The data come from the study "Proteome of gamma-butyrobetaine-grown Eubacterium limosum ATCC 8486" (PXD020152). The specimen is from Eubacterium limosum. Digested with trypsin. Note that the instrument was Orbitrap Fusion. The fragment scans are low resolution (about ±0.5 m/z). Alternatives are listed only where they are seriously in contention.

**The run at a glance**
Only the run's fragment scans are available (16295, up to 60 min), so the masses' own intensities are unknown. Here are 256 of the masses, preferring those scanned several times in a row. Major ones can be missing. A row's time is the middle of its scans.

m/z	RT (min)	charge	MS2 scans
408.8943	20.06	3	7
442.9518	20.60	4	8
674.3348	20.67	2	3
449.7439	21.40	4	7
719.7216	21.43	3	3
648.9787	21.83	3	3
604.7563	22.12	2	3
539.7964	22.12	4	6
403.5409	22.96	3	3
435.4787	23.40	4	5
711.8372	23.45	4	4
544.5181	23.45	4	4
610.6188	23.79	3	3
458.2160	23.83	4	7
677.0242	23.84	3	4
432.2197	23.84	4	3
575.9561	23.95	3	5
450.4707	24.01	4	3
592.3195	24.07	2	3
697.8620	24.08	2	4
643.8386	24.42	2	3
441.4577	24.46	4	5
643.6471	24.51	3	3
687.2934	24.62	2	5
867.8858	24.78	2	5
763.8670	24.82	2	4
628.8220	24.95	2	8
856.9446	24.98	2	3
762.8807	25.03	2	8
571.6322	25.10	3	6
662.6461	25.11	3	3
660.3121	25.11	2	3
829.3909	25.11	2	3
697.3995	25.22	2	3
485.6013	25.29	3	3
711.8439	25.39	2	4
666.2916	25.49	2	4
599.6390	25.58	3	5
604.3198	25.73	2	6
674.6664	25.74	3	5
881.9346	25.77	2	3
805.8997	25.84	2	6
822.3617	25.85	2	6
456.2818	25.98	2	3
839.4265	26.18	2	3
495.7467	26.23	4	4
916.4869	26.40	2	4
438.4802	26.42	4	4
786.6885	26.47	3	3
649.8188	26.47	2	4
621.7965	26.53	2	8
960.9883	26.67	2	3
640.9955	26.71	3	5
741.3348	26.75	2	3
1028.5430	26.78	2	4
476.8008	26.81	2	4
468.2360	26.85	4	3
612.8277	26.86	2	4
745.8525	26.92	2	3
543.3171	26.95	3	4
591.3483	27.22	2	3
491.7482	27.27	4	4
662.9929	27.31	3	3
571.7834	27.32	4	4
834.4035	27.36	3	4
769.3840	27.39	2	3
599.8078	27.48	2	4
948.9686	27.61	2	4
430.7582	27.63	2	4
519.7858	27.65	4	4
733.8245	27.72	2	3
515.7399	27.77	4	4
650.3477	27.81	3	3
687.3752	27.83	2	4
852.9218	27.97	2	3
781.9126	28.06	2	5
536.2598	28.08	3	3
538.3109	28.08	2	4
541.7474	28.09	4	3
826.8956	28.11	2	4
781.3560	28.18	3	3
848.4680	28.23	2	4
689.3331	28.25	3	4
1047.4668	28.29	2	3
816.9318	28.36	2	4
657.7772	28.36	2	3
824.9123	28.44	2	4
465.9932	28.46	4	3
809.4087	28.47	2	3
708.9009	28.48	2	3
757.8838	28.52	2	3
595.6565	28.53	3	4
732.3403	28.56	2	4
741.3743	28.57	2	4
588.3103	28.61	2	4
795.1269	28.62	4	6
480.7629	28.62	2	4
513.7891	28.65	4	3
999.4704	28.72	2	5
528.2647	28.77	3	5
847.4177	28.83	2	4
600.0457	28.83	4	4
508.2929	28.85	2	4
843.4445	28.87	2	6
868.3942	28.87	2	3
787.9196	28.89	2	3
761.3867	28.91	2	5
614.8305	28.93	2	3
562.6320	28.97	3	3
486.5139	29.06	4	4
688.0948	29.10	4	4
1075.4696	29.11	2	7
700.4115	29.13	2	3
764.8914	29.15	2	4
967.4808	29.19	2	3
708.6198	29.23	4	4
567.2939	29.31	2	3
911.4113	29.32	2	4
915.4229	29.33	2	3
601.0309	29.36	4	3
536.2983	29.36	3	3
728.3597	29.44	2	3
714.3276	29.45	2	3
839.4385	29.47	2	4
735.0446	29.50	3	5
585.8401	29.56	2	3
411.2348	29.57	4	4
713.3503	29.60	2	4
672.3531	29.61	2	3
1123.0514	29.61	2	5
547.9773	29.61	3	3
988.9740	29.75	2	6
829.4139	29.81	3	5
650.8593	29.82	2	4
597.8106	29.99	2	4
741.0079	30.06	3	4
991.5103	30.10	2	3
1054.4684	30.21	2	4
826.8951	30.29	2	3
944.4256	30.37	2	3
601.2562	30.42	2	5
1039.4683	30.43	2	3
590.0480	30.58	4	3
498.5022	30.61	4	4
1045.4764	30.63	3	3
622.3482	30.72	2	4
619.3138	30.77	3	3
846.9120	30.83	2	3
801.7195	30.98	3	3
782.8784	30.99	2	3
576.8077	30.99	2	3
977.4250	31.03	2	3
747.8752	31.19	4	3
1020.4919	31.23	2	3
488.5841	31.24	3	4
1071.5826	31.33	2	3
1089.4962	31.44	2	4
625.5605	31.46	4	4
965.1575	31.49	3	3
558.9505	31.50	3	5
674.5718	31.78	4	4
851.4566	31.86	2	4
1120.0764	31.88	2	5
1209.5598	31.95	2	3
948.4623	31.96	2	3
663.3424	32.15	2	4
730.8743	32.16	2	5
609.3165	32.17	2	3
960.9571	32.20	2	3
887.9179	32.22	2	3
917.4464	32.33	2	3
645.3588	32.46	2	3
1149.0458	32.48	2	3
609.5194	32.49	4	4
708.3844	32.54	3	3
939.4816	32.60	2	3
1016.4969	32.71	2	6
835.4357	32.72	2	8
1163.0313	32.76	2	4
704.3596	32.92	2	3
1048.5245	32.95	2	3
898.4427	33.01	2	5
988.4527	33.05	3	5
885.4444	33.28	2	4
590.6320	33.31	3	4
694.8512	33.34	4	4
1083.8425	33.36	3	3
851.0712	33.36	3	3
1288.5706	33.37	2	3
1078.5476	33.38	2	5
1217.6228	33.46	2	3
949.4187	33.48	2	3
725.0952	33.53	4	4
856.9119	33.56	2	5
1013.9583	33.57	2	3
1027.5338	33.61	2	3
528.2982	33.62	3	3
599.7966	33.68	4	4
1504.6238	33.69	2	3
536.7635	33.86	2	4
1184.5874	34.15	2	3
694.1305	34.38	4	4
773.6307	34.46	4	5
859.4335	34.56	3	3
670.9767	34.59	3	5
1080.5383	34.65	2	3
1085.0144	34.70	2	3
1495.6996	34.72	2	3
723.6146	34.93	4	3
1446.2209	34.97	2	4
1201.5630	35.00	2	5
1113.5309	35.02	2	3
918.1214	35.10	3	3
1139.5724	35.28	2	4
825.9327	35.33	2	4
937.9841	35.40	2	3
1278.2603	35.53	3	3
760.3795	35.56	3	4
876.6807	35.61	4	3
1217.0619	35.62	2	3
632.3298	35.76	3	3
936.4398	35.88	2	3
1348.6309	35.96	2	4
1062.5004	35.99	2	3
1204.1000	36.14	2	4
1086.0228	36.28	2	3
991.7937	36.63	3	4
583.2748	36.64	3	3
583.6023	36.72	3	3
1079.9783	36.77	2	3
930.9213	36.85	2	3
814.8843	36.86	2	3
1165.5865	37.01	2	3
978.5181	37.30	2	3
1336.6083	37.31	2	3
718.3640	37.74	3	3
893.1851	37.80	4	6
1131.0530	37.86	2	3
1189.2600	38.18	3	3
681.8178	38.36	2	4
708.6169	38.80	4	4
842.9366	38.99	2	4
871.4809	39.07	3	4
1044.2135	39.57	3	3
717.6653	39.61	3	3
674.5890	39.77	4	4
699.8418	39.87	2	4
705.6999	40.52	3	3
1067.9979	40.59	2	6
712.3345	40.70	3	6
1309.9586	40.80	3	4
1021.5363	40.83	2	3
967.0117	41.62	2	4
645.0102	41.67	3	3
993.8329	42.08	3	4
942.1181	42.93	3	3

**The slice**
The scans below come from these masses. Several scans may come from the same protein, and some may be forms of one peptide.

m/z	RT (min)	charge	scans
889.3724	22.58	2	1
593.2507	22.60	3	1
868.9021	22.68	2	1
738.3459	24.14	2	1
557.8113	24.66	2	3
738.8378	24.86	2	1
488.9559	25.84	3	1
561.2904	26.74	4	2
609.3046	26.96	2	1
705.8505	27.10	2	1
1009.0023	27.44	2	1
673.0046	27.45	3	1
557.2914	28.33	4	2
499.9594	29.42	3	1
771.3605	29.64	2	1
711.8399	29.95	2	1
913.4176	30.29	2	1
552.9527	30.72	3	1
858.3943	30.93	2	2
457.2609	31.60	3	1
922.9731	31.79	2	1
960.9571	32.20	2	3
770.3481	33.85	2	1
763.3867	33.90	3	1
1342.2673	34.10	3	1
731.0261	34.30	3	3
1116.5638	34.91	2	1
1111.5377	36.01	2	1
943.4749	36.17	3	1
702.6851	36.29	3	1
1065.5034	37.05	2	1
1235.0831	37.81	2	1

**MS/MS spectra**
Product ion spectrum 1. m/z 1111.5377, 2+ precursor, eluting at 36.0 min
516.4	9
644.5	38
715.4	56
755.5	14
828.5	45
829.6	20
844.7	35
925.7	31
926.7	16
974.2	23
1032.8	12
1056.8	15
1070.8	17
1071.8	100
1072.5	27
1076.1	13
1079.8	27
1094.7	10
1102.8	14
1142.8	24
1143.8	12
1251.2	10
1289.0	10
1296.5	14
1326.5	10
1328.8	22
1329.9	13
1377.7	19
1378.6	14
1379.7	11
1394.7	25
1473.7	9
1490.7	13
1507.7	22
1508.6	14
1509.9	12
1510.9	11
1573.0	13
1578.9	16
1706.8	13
Peaks accounted for: 516.4 y4, 644.5 y6 +GA, 715.4 y7 +A, 828.5 y8 +I, 1142.8 y11 +SNI, 1328.8 y12 +W, 974.2 y18²⁺, 1394.7 b12, 1507.7 b13 +I, 1578.9 b14 +A, 1706.8 b16 +GA, 1377.7 b12-NH3, 1490.7 b13-NH3, 1102.8 precursor-H2O²⁺, 829.6 y8 M+1, 1143.8 y11 M+1, 1329.9 y12 M+1, 1378.6 b12-NH3 M+1, 1508.6 b13 M+1
Peptide candidates: {"M[+15.9949]QFGGNDQWSNIIAGAELVR": 0.90}
From: Tyrosine--tRNA ligase (tyrS, A0ABT5USK4)

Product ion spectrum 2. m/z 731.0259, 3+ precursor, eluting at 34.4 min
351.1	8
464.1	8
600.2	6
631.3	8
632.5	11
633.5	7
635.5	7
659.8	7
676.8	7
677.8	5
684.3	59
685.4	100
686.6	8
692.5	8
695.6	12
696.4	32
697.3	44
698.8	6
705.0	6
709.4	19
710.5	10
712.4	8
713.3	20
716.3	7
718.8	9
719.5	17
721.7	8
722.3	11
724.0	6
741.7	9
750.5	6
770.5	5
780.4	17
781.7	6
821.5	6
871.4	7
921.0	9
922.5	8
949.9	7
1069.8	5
Peaks accounted for: no ion series assigned
Peptide candidates: not identified

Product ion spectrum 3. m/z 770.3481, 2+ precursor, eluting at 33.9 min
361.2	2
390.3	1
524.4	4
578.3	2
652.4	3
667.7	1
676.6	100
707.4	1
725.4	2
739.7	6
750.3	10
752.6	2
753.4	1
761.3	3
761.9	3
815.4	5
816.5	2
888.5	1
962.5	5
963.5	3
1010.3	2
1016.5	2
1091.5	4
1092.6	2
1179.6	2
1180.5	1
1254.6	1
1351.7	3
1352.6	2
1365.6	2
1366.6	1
Peaks accounted for: 361.2 y2 +WR, 524.4 y3 +Y, 652.4 y4 +Q, 815.4 y5 +Y, 962.5 y6 +F, 1091.5 y7 +E, 1351.7 y9 +PY, 676.6 y9²⁺, 578.3 b5, 725.4 b6 +F, 1016.5 b8 +YQ, 1179.6 b9 +Y, 1365.6 b10 +W, 761.3 precursor-H2O²⁺, 816.5 y5 M+1, 963.5 y6 M+1, 1092.6 y7 M+1, 1180.5 b9 M+1, 1352.6 y9 M+1, 1366.6 b10 M+1
Peptide candidates: {"TSPYEFYQYWR": 0.99}
From: Tyrosine--tRNA ligase (tyrS, A0ABT5USK4)

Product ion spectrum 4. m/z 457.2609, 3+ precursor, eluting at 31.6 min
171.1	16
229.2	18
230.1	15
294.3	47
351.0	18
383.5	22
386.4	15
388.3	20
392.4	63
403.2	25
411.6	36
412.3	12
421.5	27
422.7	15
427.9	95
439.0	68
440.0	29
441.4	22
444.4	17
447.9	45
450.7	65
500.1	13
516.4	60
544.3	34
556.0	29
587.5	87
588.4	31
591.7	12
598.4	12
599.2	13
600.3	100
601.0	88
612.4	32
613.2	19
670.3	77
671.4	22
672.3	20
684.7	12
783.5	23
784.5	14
Peaks accounted for: 388.3 y3 +QIK, 516.4 y4 +Q, 587.5 y5 +A, 294.3 y5²⁺, 351.0 y6²⁺ +L, 386.4 y7²⁺ +A, 600.3 y11²⁺, 171.1 b2 +AV, 599.2 b6, 670.3 b7 +A, 783.5 b8 +L, 392.4 b8²⁺, 427.9 b9²⁺ +A, 612.4 b12²⁺ +QQI, 383.5 b8-H2O²⁺, 556.0 b11²⁺ or y10-H2O²⁺, 588.4 y5 M+1, 671.4 b7 M+1, 784.5 b8 M+1
Peptide candidates: {"AVAELDALAQQIK": 0.99}
From: Flavodoxin family protein (B2M23_02895, A0AAC9QRR6)

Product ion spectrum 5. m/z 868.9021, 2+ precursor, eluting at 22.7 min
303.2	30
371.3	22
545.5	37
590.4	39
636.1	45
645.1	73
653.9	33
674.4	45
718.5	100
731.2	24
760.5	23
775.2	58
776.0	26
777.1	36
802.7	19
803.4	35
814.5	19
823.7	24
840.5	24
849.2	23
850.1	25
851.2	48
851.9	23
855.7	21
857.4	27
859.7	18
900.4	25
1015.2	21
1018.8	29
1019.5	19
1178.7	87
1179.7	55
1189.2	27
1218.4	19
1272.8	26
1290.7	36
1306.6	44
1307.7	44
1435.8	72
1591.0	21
Peaks accounted for: 303.2 y2 +RK, 545.5 y4 +EI, 674.4 y5 +E, 803.4 y6 +E, 1018.8 y8 +TN, 1178.7 y9 +C[+57.0215], 1306.6 y10 +Q, 653.9 y10²⁺, 1435.8 y11 +E, 718.5 y11²⁺, 775.2 y12²⁺ +I, 840.5 y13²⁺ +M, 1591.0 b13, 859.7 precursor-H2O²⁺, 1179.7 y9 M+1, 1307.7 y10 M+1
Peptide candidates: {"GMIEQC[+57.0215]TNEEEIRK": 0.99}
From: Tyrosine--tRNA ligase (tyrS, A0ABT5USK4)

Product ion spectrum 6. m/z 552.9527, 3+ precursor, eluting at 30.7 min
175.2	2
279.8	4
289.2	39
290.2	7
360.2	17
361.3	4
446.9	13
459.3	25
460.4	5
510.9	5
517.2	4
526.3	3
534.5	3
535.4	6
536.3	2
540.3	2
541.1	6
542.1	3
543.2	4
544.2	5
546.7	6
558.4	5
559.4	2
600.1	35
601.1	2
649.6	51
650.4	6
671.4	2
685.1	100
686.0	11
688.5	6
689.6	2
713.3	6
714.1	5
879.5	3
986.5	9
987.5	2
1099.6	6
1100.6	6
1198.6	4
Peaks accounted for: 175.2 y1 +R, 289.2 y2 +N, 360.2 y3 +A, 649.6 b12²⁺, 685.1 b13²⁺ +A, 459.3 b8-H2O²⁺, 361.3 y3 M+1
Peptide candidates: {"SAESYKRLYAAGANR": 0.70}
From: Biotin synthase (bioB_2, A0A6N3AQ28), if the peptide is right

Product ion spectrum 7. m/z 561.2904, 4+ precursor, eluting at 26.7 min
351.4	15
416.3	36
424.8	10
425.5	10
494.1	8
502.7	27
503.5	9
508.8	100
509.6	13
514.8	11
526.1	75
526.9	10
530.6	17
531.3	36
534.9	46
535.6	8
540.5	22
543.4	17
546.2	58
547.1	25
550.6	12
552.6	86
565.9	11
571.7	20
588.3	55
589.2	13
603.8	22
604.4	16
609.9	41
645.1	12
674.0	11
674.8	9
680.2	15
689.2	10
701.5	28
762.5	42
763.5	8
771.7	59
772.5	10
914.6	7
Peaks accounted for: 416.3 y4, 531.3 y5 +D, 588.3 y6 +G, 701.5 y7 +I, 351.4 y7²⁺, 424.8 y8²⁺ +M[+15.9949], 526.1 y10²⁺ +TT, 771.7 b15²⁺, 552.6 b16³⁺ +I, 609.9 b18³⁺ +GD, 762.5 b15-H2O²⁺, 589.2 y6 M+1
Peptide candidates: {"YGHRPIALIGGGTTM[+15.9949]IGDPSGR": 0.90}
From: Tyrosine--tRNA ligase (tyrS, A0ABT5USK4)

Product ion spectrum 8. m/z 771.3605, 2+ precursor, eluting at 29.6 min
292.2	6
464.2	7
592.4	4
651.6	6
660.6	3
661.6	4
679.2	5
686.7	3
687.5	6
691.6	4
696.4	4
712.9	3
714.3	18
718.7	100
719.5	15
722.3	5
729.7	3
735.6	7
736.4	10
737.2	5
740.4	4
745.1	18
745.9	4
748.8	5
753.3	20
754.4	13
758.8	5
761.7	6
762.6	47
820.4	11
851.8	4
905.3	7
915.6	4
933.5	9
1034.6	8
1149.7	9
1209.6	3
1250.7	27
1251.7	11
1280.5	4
Peaks accounted for: 464.2 y4, 820.4 y7 +DQI, 933.5 y8 +I, 1034.6 y9 +T, 1149.7 y10 +D, 1250.7 y11 +T, 292.2 b2 +YQ, 722.3 b6, 1209.6 b10, 1280.5 b11 +A, 687.5 y6-H2O, 915.6 y8-H2O, 592.4 b5-NH3, 762.6 precursor-H2O²⁺, 1251.7 y11 M+1
Peptide candidates: {"YQTDTIDQIMADK": 0.99}
From: Uncharacterized protein (B2M23_09950, A0AAC9QUK0)

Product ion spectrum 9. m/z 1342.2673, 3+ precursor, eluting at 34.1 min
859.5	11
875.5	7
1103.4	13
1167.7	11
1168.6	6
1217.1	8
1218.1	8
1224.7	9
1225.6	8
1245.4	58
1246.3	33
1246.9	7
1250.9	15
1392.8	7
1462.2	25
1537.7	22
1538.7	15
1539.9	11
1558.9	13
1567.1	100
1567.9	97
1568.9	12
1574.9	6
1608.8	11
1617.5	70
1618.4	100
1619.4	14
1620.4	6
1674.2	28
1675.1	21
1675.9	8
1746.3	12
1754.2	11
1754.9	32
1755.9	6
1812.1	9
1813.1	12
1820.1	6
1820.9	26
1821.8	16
Peaks accounted for: 859.5 y8, 1224.7 y11 +TTY, 1167.7 y20²⁺, 1217.1 y21²⁺ +V, 1567.1 y27²⁺, 1617.5 y28²⁺ +T, 1674.2 y29²⁺ +I, 1754.2 y30²⁺ +C[+57.0215], 1820.9 b15, 875.5 b7-H2O, 1754.9 b30-H2O²⁺, 1103.4 y19²⁺ or b9, 1225.6 y11 M+1, 1821.8 b15 M+1
Peptide candidates: {"EFNQC[+57.0215]ITPLTQEMVESYHEDDAYTTYTSTALPNR": 0.90}
From: Serine acetyltransferase (B2M23_19500, A0AAC9QXW5)

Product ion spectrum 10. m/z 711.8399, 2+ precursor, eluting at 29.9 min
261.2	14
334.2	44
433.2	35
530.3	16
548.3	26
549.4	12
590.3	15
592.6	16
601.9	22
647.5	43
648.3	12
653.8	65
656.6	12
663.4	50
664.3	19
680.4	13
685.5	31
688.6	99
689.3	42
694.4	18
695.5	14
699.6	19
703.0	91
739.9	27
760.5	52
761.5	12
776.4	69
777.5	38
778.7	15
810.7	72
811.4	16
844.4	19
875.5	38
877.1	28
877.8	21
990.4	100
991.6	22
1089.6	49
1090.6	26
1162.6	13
Peaks accounted for: 261.2 y2 +NK, 663.4 y6, 776.4 y7 +I, 875.5 y8 +V, 990.4 y9 +D, 1089.6 y10 +V, 601.9 y11²⁺ +L, 334.2 b3 +GYL, 647.5 b6 +VDV, 760.5 b7 +I, 1162.6 b11, 433.2 y4 or b4, 530.3 b5-H2O or y5-H2O, 548.3 y5 or b5, 703.0 precursor-H2O²⁺, 648.3 b6 M+1, 664.3 y6 M+1, 761.5 b7 M+1, 777.5 y7 M+1, 991.6 y9 M+1, 1090.6 y10 M+1
Peptide candidates: {"GYLVDVIDDGDNK": 0.99}
From: Uncharacterized protein (B2M23_09950, A0AAC9QUK0)

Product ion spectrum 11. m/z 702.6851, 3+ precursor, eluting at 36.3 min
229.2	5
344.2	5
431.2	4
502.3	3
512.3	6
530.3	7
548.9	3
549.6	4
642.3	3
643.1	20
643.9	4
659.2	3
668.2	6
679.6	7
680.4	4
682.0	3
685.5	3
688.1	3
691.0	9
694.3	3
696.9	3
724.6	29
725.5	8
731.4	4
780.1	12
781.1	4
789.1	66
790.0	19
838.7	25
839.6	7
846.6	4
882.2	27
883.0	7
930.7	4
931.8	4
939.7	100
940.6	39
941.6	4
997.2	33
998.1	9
Peaks accounted for: 846.6 y8, 548.9 y10²⁺ +HI, 643.1 y12²⁺ +GM, 724.6 y13²⁺ +Y, 789.1 y14²⁺ +E, 838.7 y15²⁺ +V, 882.2 y16²⁺ +S, 939.7 y17²⁺ +D, 997.2 y18²⁺ +D, 229.2 b2 +LD, 344.2 b3 +D, 431.2 b4 +S, 530.3 b5 +V, 512.3 b5-H2O, 780.1 y14-H2O²⁺ or b14-NH3²⁺
Peptide candidates: {"LDDSVEYGMHIDSILASLK": 0.99}
From: Ribosome-binding factor A (rbfA, A0AAC9QXN1)

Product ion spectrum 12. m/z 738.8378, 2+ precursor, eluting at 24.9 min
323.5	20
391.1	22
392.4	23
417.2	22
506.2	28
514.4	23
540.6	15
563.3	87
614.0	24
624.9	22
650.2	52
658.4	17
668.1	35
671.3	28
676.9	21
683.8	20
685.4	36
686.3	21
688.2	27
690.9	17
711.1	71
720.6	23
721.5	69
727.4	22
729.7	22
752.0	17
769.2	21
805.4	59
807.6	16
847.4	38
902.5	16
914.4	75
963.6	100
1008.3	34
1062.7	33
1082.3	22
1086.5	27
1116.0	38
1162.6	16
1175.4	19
Peaks accounted for: 391.1 y3 +DEK, 506.2 y4 +D, 563.3 y5 +G, 650.2 y6 +S, 721.5 y7 +A, 963.6 y9 +IE, 1062.7 y10 +V, 1175.4 y11 +I, 514.4 b5, 914.4 b9, 1086.5 b11 +GD, 729.7 precursor-H2O²⁺
Peptide candidates: {"GDEIVIEASGDDEK": 0.99}
From: HPr family phosphocarrier protein (B2M23_14840, A0A1H0I492)

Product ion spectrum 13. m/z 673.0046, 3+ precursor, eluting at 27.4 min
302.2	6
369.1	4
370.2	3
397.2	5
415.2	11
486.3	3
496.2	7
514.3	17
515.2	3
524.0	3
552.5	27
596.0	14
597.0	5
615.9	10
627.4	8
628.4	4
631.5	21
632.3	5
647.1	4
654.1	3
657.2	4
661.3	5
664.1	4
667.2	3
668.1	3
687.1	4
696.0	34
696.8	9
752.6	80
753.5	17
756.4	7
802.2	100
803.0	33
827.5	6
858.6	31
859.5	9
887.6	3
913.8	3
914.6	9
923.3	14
Peaks accounted for: 524.0 y9²⁺, 552.5 y10²⁺ +G, 596.0 y11²⁺ +S, 631.5 y12²⁺ +A, 696.0 y13²⁺ +E, 752.6 y14²⁺ +I, 802.2 y15²⁺ +V, 858.6 y16²⁺ +I, 923.3 y17²⁺ +E, 615.9 y17³⁺, 302.2 b3 +GDE, 415.2 b4 +I, 514.3 b5 +V, 627.4 b6 +I, 756.4 b7 +E, 827.5 b8 +A, 397.2 b4-H2O, 914.6 b9 or y8-NH3, 515.2 b5 M+1, 628.4 b6 M+1
Peptide candidates: {"GDEIVIEASGDDEKLAVEK": 0.99}
From: HPr family phosphocarrier protein (B2M23_14840, A0A1H0I492)

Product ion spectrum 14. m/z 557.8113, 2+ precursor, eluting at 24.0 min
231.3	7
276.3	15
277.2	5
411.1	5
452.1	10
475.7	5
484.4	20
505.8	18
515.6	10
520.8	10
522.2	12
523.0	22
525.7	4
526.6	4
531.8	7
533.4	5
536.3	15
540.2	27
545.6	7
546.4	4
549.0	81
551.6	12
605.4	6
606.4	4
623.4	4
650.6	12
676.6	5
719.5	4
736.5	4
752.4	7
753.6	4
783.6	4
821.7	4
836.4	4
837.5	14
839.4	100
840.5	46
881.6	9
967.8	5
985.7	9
Peaks accounted for: 623.4 y5, 752.4 y6 +E, 839.4 y7 +S, 967.8 y8 +K, 484.4 y8²⁺, 276.3 b2 +FK, 881.6 b7, 549.0 precursor-H2O²⁺, 753.6 y6 M+1, 840.5 y7 M+1
Peptide candidates: {"FKSEIYISK": 0.99}
From: HPr family phosphocarrier protein (B2M23_14840, A0A1H0I492)

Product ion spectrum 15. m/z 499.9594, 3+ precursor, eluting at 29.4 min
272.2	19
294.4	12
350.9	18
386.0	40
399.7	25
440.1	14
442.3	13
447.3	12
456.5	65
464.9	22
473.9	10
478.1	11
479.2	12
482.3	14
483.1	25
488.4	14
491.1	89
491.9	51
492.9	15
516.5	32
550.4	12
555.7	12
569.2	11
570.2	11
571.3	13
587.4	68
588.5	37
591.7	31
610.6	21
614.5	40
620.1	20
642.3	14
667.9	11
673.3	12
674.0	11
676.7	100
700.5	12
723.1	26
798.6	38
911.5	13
Against scan 4, the neutral mass is about 128.10 Da heavier. The peaks in common include scan 4's y4, y5, y5²⁺ and y6²⁺. Moved by the same mass, divided by the ion's charge: scan 4's b7 to 798.6 (b8 here), b8 to 911.5 (b9 here), b8²⁺ to 456.5 (b9²⁺ here), b12²⁺ to 676.7 (b13²⁺ here).
Peaks accounted for: 516.5 y4, 587.4 y5 +A, 294.4 y5²⁺, 700.5 y6 +L, 350.9 y6²⁺, 798.6 b8, 399.7 b8²⁺, 911.5 b9 +L, 456.5 b9²⁺, 620.1 b12²⁺ +AQQ, 676.7 b13²⁺ +I, 482.3 b5-NH3, 447.3 b9-H2O²⁺
Peptide candidates: {"KAVAELDALAQQIK": 0.99}
From: Flavodoxin family protein (B2M23_02895, A0AAC9QRR6)

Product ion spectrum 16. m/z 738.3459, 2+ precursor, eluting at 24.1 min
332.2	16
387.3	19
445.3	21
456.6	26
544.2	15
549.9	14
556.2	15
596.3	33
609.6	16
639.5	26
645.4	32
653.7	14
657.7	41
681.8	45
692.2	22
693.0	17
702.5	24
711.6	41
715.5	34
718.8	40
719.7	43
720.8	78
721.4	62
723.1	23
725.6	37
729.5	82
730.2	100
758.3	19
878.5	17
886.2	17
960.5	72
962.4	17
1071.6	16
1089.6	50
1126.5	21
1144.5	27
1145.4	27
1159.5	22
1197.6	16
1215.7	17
Peaks accounted for: 332.2 y3 +ANK, 445.3 y4 +L, 645.4 y6 +EA, 960.5 y9 +GEE, 1089.6 y10 +E, 387.3 b4, 702.5 b7 +EGE, 1144.5 b11, 1215.7 b12 +A, 1071.6 y10-H2O, 1126.5 b11-H2O, 1197.6 b12-H2O, 729.5 precursor-H2O²⁺, 730.2 precursor-NH3²⁺
Peptide candidates: {"SEAVEGEEEALANK": 0.99}
From: Uncharacterized protein (B2M23_09950, A0AAC9QUK0)

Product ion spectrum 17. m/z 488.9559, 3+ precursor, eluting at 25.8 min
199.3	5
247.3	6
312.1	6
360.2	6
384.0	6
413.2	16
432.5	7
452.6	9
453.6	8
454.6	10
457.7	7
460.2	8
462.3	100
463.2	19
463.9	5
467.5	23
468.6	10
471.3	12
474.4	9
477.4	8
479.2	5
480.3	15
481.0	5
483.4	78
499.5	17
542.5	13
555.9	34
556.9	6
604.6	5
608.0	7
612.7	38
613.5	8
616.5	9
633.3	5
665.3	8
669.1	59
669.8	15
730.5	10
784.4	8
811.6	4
Peaks accounted for: 413.2 y3 +HTR, 542.5 y4 +E, 784.4 y6 +EI, 499.5 y9²⁺ +GGV, 555.9 y10²⁺ +L, 612.7 y11²⁺ +I, 669.1 y12²⁺ +L, 462.3 b9²⁺, 483.4 precursor-H2O³⁺
Peptide candidates: {"KLILGGVEIEHTR": 0.99}
From: 2-C-methyl-D-erythritol 2,4-cyclodiphosphate synthase (ispF, A0AAC9QT73)

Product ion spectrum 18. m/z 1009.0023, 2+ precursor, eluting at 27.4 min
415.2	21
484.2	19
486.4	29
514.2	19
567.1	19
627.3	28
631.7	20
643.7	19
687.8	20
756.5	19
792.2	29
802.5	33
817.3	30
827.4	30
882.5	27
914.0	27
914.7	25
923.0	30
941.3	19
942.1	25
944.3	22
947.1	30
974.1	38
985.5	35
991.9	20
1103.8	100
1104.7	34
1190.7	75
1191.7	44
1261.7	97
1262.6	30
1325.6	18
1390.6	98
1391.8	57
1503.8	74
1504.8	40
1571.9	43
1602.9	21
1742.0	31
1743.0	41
The same neutral mass as scan 13, in a different charge state and at about the same time. Recurring here: that scan's b4, b5, b6, b7, b8, y12²⁺ and y17²⁺.
Peaks accounted for: 1103.8 y10, 1190.7 y11 +S, 1261.7 y12 +A, 631.7 y12²⁺, 1390.6 y13 +E, 1503.8 y14 +I, 1602.9 y15 +V, 923.0 y17²⁺ +EI, 415.2 b4, 514.2 b5 +V, 627.3 b6 +I, 756.5 b7 +E, 827.4 b8 +A, 1571.9 b15, 1742.0 b17 +AV, 914.0 y17-H2O²⁺, 486.4 a5, 1104.7 y10 M+1, 1191.7 y11 M+1, 1262.6 y12 M+1, 1391.8 y13 M+1, 1504.8 y14 M+1
Peptide candidates: {"GDEIVIEASGDDEKLAVEK": 0.99}
From: HPr family phosphocarrier protein (B2M23_14840, A0A1H0I492)

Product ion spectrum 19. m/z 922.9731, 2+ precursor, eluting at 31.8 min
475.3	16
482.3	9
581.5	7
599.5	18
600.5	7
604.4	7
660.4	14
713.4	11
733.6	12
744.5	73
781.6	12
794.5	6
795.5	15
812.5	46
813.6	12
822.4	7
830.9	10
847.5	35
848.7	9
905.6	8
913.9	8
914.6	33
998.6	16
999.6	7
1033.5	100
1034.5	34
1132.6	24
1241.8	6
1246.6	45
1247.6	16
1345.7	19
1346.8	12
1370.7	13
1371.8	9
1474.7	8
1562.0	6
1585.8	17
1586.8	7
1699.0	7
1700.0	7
Peaks accounted for: 475.3 y4, 604.4 y5 +E, 733.6 y6 +E, 847.5 y7 +N, 1033.5 y8 +W, 1132.6 y9 +V, 1246.6 y10 +N, 1345.7 y11 +V, 1474.7 y12 +E, 1562.0 y13 +S, 781.6 y13²⁺, 830.9 y14²⁺ +V, 599.5 b6, 713.4 b7 +N, 812.5 b8 +V, 998.6 b9 +W, 1241.8 b11 +NE, 1370.7 b12 +E, 1585.8 b14 +TN, 1699.0 b15 +L, 482.3 b5-H2O, 581.5 b6-H2O, 794.5 b8-H2O, 795.5 b8-NH3, 913.9 precursor-H2O²⁺, 600.5 b6 M+1, 813.6 b8 M+1, 999.6 b9 M+1, 1034.5 y8 M+1, 1247.6 y10 M+1, 1346.8 y11 M+1, 1371.8 b12 M+1, 1586.8 b14 M+1, 1700.0 b15 M+1
Peptide candidates: {"ALVSEVNVWNEETNLK": 0.99}
From: DAK2 domain-containing protein (B2M23_13010, A0AAC9QVB9)

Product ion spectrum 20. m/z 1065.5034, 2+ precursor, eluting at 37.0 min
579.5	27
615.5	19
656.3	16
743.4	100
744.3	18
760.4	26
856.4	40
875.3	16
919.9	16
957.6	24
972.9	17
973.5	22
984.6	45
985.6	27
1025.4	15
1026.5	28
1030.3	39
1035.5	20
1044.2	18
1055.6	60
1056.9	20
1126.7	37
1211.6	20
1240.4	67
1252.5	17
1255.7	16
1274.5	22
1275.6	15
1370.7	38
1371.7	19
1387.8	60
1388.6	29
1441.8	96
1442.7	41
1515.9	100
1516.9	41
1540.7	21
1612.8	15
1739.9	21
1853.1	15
Peaks accounted for: 656.3 y5, 743.4 y6 +S, 856.4 y7 +I, 984.6 y8 +Q, 1055.6 y9 +A, 1126.7 y10 +A, 1255.7 y11 +E, 1370.7 y12 +D, 1441.8 y13 +A, 1540.7 y14 +V, 1739.9 y16 +QA, 919.9 y17²⁺ +V, 760.4 b7, 1274.5 b12, 1387.8 b13 +I, 1056.9 precursor-H2O²⁺, 744.3 y6 M+1, 985.6 y8 M+1, 1275.6 b12 M+1, 1371.7 y12 M+1, 1388.6 b13 M+1, 1442.7 y13 M+1
Peptide candidates: {"YQVQAVADEAAQISC[+57.0215]AFMK": 0.99}
From: Serine acetyltransferase (B2M23_19500, A0AAC9QXW5)

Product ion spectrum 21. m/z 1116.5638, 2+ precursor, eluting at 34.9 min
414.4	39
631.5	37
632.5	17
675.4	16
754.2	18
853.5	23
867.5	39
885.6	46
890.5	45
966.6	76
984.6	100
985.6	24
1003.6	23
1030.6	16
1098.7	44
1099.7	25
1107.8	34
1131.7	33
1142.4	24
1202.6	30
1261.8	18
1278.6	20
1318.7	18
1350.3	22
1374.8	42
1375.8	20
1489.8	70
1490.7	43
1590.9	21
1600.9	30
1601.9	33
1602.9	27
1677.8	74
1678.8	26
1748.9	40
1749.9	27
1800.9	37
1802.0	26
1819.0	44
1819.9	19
Peaks accounted for: no ion series assigned
Peptide candidates: unknown

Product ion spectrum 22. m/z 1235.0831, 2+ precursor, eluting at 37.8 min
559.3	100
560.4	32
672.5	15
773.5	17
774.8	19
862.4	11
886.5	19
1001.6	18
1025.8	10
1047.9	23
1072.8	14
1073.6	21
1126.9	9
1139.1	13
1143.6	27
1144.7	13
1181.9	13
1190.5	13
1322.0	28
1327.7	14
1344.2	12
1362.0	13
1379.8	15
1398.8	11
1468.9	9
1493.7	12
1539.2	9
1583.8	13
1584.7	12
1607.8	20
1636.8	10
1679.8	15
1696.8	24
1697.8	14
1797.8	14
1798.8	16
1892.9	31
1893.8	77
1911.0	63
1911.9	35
Peaks accounted for: 559.3 y5, 672.5 y6 +L, 773.5 y7 +T, 886.5 y8 +L, 1001.6 y9 +D, 1072.8 y10 +A, 1143.6 y11 +A, 1607.8 y15, 862.4 b7, 1583.8 b14, 1696.8 b15 +L, 1797.8 b16 +T, 1911.0 b17 +L, 1892.9 b17-H2O, 560.4 y5 M+1, 1144.7 y11 M+1, 1584.7 b14 M+1, 1697.8 b15 M+1, 1798.8 b16 M+1, 1911.9 b17 M+1
Peptide candidates: {"DIDYIELDDFSAADLTLPEGEK": 0.90}
From: Uncharacterized protein (B2M23_09950, A0AAC9QUK0)

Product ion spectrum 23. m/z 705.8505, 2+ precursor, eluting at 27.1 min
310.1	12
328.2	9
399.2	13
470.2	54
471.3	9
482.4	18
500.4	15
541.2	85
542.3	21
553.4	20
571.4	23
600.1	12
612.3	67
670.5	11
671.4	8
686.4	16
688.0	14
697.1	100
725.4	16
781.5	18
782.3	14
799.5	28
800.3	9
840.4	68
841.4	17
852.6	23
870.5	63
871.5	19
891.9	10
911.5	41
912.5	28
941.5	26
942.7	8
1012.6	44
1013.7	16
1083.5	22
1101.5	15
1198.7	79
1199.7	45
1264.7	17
Peaks accounted for: 470.2 y3 +C[+57.0215]YK, 541.2 y4 +A, 612.3 y5 +A, 725.4 y6 +I, 840.4 y7 +D, 911.5 y8 +A, 1012.6 y9 +T, 1083.5 y10 +A, 1198.7 y11 +D, 600.1 y11²⁺, 328.2 b3 +IVD, 399.2 b4 +A, 500.4 b5 +T, 571.4 b6 +A, 686.4 b7 +D, 799.5 b8 +I, 870.5 b9 +A, 941.5 b10 +A, 1101.5 b11 +C[+57.0215], 1264.7 b12 +Y, 482.4 b5-H2O, 553.4 b6-H2O, 781.5 b8-H2O, 310.1 y2 or b3-H2O, 697.1 precursor-H2O²⁺, 471.3 y3 M+1, 800.3 b8 M+1, 841.4 y7 M+1, 871.5 b9 M+1, 912.5 y8 M+1, 942.7 b10 M+1, 1013.7 y9 M+1, 1199.7 y11 M+1
Peptide candidates: {"IVDATADIAAC[+57.0215]YK": 0.99}
From: Orotidine 5'-phosphate decarboxylase (pyrF, A0AAC9QSU6)

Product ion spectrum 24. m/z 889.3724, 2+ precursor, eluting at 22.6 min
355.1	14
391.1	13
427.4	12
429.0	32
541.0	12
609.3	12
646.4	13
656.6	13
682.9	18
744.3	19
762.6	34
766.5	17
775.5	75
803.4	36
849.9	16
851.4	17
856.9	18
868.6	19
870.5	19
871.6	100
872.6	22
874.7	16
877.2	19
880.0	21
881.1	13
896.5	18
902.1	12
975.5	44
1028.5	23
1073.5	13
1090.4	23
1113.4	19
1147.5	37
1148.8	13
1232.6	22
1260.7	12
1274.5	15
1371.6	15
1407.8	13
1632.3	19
Peaks accounted for: 609.3 y5, 803.4 y7 +HG, 975.5 y9 +GD, 1090.4 y10 +D, 1147.5 y11 +G, 1260.7 y12 +L, 775.5 y14²⁺ +C[+57.0215]E, 1073.5 y10-NH3, 766.5 y14-H2O²⁺, 1371.6 b13 or y13-H2O
Peptide candidates: {"LDC[+57.0215]ELGDGDHGTTMEK": 0.99}
From: DAK2 domain-containing protein (B2M23_13010, A0AAC9QVB9)

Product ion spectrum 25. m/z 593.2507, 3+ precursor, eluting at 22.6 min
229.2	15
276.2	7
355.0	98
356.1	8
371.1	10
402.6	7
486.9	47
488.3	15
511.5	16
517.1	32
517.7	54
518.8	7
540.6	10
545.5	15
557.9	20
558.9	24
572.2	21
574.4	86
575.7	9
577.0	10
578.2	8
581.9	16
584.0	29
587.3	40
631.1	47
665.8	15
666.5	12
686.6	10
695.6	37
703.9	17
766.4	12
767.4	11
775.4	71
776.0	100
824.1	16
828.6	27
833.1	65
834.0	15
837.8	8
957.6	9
Peaks accounted for: 276.2 y2 +EK, 665.8 y6, 545.5 y10²⁺, 574.4 y11²⁺ +G, 695.6 y13²⁺ +EL, 775.4 y14²⁺ +C[+57.0215], 517.1 y14³⁺, 833.1 y15²⁺ +D, 517.7 b4, 631.1 b5 +L, 488.3 y9²⁺ or b9²⁺, 587.3 precursor-H2O³⁺, 518.8 b4 M+1
Peptide candidates: {"LDC[+57.0215]ELGDGDHGTTMEK": 0.99}
From: DAK2 domain-containing protein (B2M23_13010, A0AAC9QVB9)

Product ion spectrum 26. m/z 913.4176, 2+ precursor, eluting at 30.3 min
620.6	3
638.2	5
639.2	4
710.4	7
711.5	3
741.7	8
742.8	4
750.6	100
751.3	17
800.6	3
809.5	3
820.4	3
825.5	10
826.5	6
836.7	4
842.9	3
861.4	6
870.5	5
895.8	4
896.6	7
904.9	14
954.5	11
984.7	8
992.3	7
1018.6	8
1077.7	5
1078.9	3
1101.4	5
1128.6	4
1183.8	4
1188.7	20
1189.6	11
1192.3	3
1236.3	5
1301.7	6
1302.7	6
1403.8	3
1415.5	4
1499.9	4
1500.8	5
Peaks accounted for: 710.4 y6, 825.5 y7 +N[+0.9840], 954.5 y8 +E, 1188.7 y10 +SF, 750.6 y13²⁺ +PTL, 638.2 b5, 1415.5 b12, 741.7 y13-H2O²⁺, 711.5 y6 M+1, 826.5 y7 M+1, 1189.6 y10 M+1
Peptide candidates: {"YYPTLSFEN[+0.9840]GQNTYK": 0.85, "YYPTLSFENGQN[+0.9840]TYK": 0.10}
Same sequence; the site is what is uncertain.
From: Uncharacterized protein (B2M23_09950, A0AAC9QUK0)

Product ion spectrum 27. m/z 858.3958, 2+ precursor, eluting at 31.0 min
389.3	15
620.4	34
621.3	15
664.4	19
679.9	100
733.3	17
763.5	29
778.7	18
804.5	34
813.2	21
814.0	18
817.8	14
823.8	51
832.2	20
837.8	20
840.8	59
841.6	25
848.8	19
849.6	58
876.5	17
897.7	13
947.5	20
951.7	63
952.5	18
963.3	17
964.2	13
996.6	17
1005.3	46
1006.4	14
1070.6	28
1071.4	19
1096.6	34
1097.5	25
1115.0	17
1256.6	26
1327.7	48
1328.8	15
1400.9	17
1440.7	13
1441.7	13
Peaks accounted for: 804.5 y8, 1096.6 y10 +YE, 1256.6 y11 +C[+57.0215], 1327.7 y12 +A, 664.4 y12²⁺, 1440.7 y13 +I, 389.3 b3 +M[+15.9949]QI, 620.4 y6 or b5, 849.6 precursor-H2O²⁺, 1097.5 y10 M+1, 1328.8 y12 M+1, 1441.7 y13 M+1
Peptide candidates: {"M[+15.9949]QIAC[+57.0215]YEALGLDGMK": 0.99}
From: Orotidine 5'-phosphate decarboxylase (pyrF, A0AAC9QSU6)

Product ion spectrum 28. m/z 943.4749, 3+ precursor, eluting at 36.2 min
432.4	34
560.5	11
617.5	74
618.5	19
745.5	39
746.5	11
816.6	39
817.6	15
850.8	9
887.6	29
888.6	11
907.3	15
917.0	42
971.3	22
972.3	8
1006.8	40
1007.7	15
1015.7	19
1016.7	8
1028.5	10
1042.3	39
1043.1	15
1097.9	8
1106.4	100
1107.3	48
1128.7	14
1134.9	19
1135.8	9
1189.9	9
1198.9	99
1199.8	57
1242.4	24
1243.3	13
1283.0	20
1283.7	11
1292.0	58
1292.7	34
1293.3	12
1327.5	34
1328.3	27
Peaks accounted for: no ion series assigned
Peptide candidates: no reliable match

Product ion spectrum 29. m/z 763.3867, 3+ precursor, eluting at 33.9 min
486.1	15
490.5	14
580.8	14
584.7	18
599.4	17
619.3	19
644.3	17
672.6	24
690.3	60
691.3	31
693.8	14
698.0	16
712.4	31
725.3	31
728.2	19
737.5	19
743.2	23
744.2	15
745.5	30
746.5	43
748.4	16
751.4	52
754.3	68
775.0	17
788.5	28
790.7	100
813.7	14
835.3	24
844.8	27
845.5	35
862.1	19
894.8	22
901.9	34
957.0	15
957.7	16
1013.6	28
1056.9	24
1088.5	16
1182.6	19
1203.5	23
Peaks accounted for: 490.5 y4, 619.3 y5 +E, 690.3 y6 +A, 788.5 y14²⁺, 844.8 y15²⁺ +I, 901.9 y16²⁺ +I, 486.1 b5, 599.4 b6 +I, 712.4 b7 +I, 1182.6 b11, 835.3 b16²⁺, 957.0 b18²⁺ +ED, 1013.6 b19²⁺ +I, 1056.9 b20²⁺ +S, 790.7 b15-H2O²⁺, 691.3 y6 M+1
Peptide candidates: {"DVTGLIIDQNIQESAAEDISR at M+1": 0.90}
From: Lactose phosphotransferase system repressor (B2M23_01695, A0AAC9QRC9)

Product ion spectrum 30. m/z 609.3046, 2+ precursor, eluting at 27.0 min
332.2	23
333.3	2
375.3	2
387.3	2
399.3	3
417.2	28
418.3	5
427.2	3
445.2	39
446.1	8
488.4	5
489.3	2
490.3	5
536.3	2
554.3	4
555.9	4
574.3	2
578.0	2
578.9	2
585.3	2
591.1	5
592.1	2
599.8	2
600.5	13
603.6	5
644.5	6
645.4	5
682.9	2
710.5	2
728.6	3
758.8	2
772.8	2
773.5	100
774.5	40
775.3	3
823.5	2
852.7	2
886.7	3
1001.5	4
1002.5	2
Peaks accounted for: 375.3 y3 +LSR, 490.3 y4 +D, 773.5 y7 +PSV, 387.3 y7²⁺, 886.7 y8 +I, 1001.5 y9 +D, 332.2 b3 +TDD, 445.2 b4 +I, 427.2 b4-H2O, 710.5 b7-H2O, 417.2 a4, 600.5 precursor-H2O²⁺, 446.1 b4 M+1, 774.5 y7 M+1, 1002.5 y9 M+1
Peptide candidates: {"TDDIPSVDLSR": 0.99}
From: Tyrosine--tRNA ligase (tyrS, A0ABT5USK4)

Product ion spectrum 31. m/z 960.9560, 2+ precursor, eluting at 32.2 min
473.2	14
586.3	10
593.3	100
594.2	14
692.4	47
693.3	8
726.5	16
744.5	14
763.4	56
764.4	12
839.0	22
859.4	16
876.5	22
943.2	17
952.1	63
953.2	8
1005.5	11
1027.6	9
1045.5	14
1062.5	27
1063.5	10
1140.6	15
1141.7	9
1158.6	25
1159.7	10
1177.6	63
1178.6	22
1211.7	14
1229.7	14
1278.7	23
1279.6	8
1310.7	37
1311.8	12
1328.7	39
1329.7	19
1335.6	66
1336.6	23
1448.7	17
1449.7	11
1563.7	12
Peaks accounted for: no ion series assigned
Peptide candidates: none found

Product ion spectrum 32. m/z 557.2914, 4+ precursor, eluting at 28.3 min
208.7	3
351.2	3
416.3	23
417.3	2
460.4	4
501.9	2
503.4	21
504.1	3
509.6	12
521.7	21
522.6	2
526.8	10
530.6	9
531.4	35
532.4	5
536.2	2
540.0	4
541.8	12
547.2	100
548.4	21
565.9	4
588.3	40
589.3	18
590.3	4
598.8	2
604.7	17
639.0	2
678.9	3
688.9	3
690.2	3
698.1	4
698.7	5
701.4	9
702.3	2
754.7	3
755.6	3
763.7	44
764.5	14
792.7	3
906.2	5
Compared with scan 7, the neutral mass is about 16.00 Da lighter. The peaks in common include that scan's y4, y5, y6, y7 and y7²⁺. Shifted by that mass, divided by the ion's charge: that scan's b15²⁺ to 763.7, b16³⁺ to 547.2, b18³⁺ to 604.7.
Peaks accounted for: 416.3 y4, 208.7 y4²⁺, 531.4 y5 +D, 588.3 y6 +G, 701.4 y7 +I, 351.2 y7²⁺, 540.0 b10²⁺, 698.1 b14²⁺, 763.7 b15²⁺ +M, 509.6 b15³⁺, 547.2 b16³⁺ +I, 906.2 b18²⁺ +GD, 604.7 b18³⁺, 417.3 y4 M+1, 532.4 y5 M+1, 589.3 y6 M+1, 702.3 y7 M+1
Peptide candidates: {"YGHRPIALIGGGTTMIGDPSGR": 0.90}
From: Tyrosine--tRNA ligase (tyrS, A0ABT5USK4)

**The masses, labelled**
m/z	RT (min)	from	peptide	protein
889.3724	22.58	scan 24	LDC[+57.0215]ELGDGDHGTTMEK	DAK2 domain-containing protein (A0AAC9QVB9)
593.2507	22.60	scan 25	LDC[+57.0215]ELGDGDHGTTMEK	DAK2 domain-containing protein (A0AAC9QVB9)
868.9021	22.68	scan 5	GMIEQC[+57.0215]TNEEEIRK	tyrS
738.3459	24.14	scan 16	SEAVEGEEEALANK	Uncharacterized protein (A0AAC9QUK0)
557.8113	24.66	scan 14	FKSEIYISK	HPr family phosphocarrier protein (A0A1H0I492)
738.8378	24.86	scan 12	GDEIVIEASGDDEK	HPr family phosphocarrier protein (A0A1H0I492)
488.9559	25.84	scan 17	KLILGGVEIEHTR	ispF
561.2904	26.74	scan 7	YGHRPIALIGGGTTM[+15.9949]IGDPSGR	tyrS
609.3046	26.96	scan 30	TDDIPSVDLSR	tyrS
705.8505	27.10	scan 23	IVDATADIAAC[+57.0215]YK	pyrF
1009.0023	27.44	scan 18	GDEIVIEASGDDEKLAVEK	HPr family phosphocarrier protein (A0A1H0I492)
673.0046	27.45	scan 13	GDEIVIEASGDDEKLAVEK	HPr family phosphocarrier protein (A0A1H0I492)
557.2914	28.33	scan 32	YGHRPIALIGGGTTMIGDPSGR	tyrS
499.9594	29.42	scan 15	KAVAELDALAQQIK	Flavodoxin family protein (A0AAC9QRR6)
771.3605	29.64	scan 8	YQTDTIDQIMADK	Uncharacterized protein (A0AAC9QUK0)
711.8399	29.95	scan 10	GYLVDVIDDGDNK	Uncharacterized protein (A0AAC9QUK0)
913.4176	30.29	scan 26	YYPTLSFEN[+0.9840]GQNTYK (site uncertain)	Uncharacterized protein (A0AAC9QUK0)
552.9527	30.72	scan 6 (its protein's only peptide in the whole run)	SAESYKRLYAAGANR (uncertain)	Biotin synthase (A0A6N3AQ28), if the peptide is right (rests on one peptide)
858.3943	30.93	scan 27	M[+15.9949]QIAC[+57.0215]YEALGLDGMK	pyrF
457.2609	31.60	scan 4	AVAELDALAQQIK	Flavodoxin family protein (A0AAC9QRR6)
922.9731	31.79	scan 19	ALVSEVNVWNEETNLK	DAK2 domain-containing protein (A0AAC9QVB9)
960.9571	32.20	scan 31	unassigned	-
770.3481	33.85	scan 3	TSPYEFYQYWR	tyrS
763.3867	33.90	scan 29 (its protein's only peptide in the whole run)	DVTGLIIDQNIQESAAEDISR at M+1	Lactose phosphotransferase system repressor (A0AAC9QRC9) (rests on one peptide)
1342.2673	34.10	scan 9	EFNQC[+57.0215]ITPLTQEMVESYHEDDAYTTYTSTALPNR	Serine acetyltransferase (A0AAC9QXW5)
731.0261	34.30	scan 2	unassigned	-
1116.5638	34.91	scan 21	unassigned	-
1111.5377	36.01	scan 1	M[+15.9949]QFGGNDQWSNIIAGAELVR	tyrS
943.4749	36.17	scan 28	unassigned	-
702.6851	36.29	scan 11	LDDSVEYGMHIDSILASLK	rbfA
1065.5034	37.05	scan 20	YQVQAVADEAAQISC[+57.0215]AFMK	Serine acetyltransferase (A0AAC9QXW5)
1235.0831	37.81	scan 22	DIDYIELDDFSAADLTLPEGEK	Uncharacterized protein (A0AAC9QUK0)

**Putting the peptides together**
- Scans 1, 3, 5, 7, 30 and 32: 5 peptides of Tyrosine--tRNA ligase (tyrS, A0ABT5USK4). These scans cover residues 12-25, 62-83, 187-206, 244-254 and 325-335 of its 408 residues.
- Scans 4 and 15: 2 peptides of Flavodoxin family protein (B2M23_02895, A0AAC9QRR6). These scans cover residues 170-183 of its 185 residues.
- Scans 8, 10, 16, 22 and 26: 5 peptides of Uncharacterized protein (B2M23_09950, A0AAC9QUK0). These scans cover residues 21-42, 63-75, 212-225 and 253-280 of its 373 residues.
- Scans 9 and 20: 2 peptides of Serine acetyltransferase (B2M23_19500, A0AAC9QXW5). These scans cover residues 4-37 and 99-117 of its 313 residues.
- Scans 12, 13, 14 and 18: 3 peptides of HPr family phosphocarrier protein (B2M23_14840, A0A1H0I492). These scans cover residues 29-37 and 58-76 of its 91 residues.
- Scans 19, 24 and 25: 2 peptides of DAK2 domain-containing protein (B2M23_13010, A0AAC9QVB9). These scans cover residues 29-44 and 48-63 of its 207 residues.
- Scans 23 and 27: 2 peptides of Orotidine 5'-phosphate decarboxylase (pyrF, A0AAC9QSU6). These scans cover residues 48-75 of its 288 residues.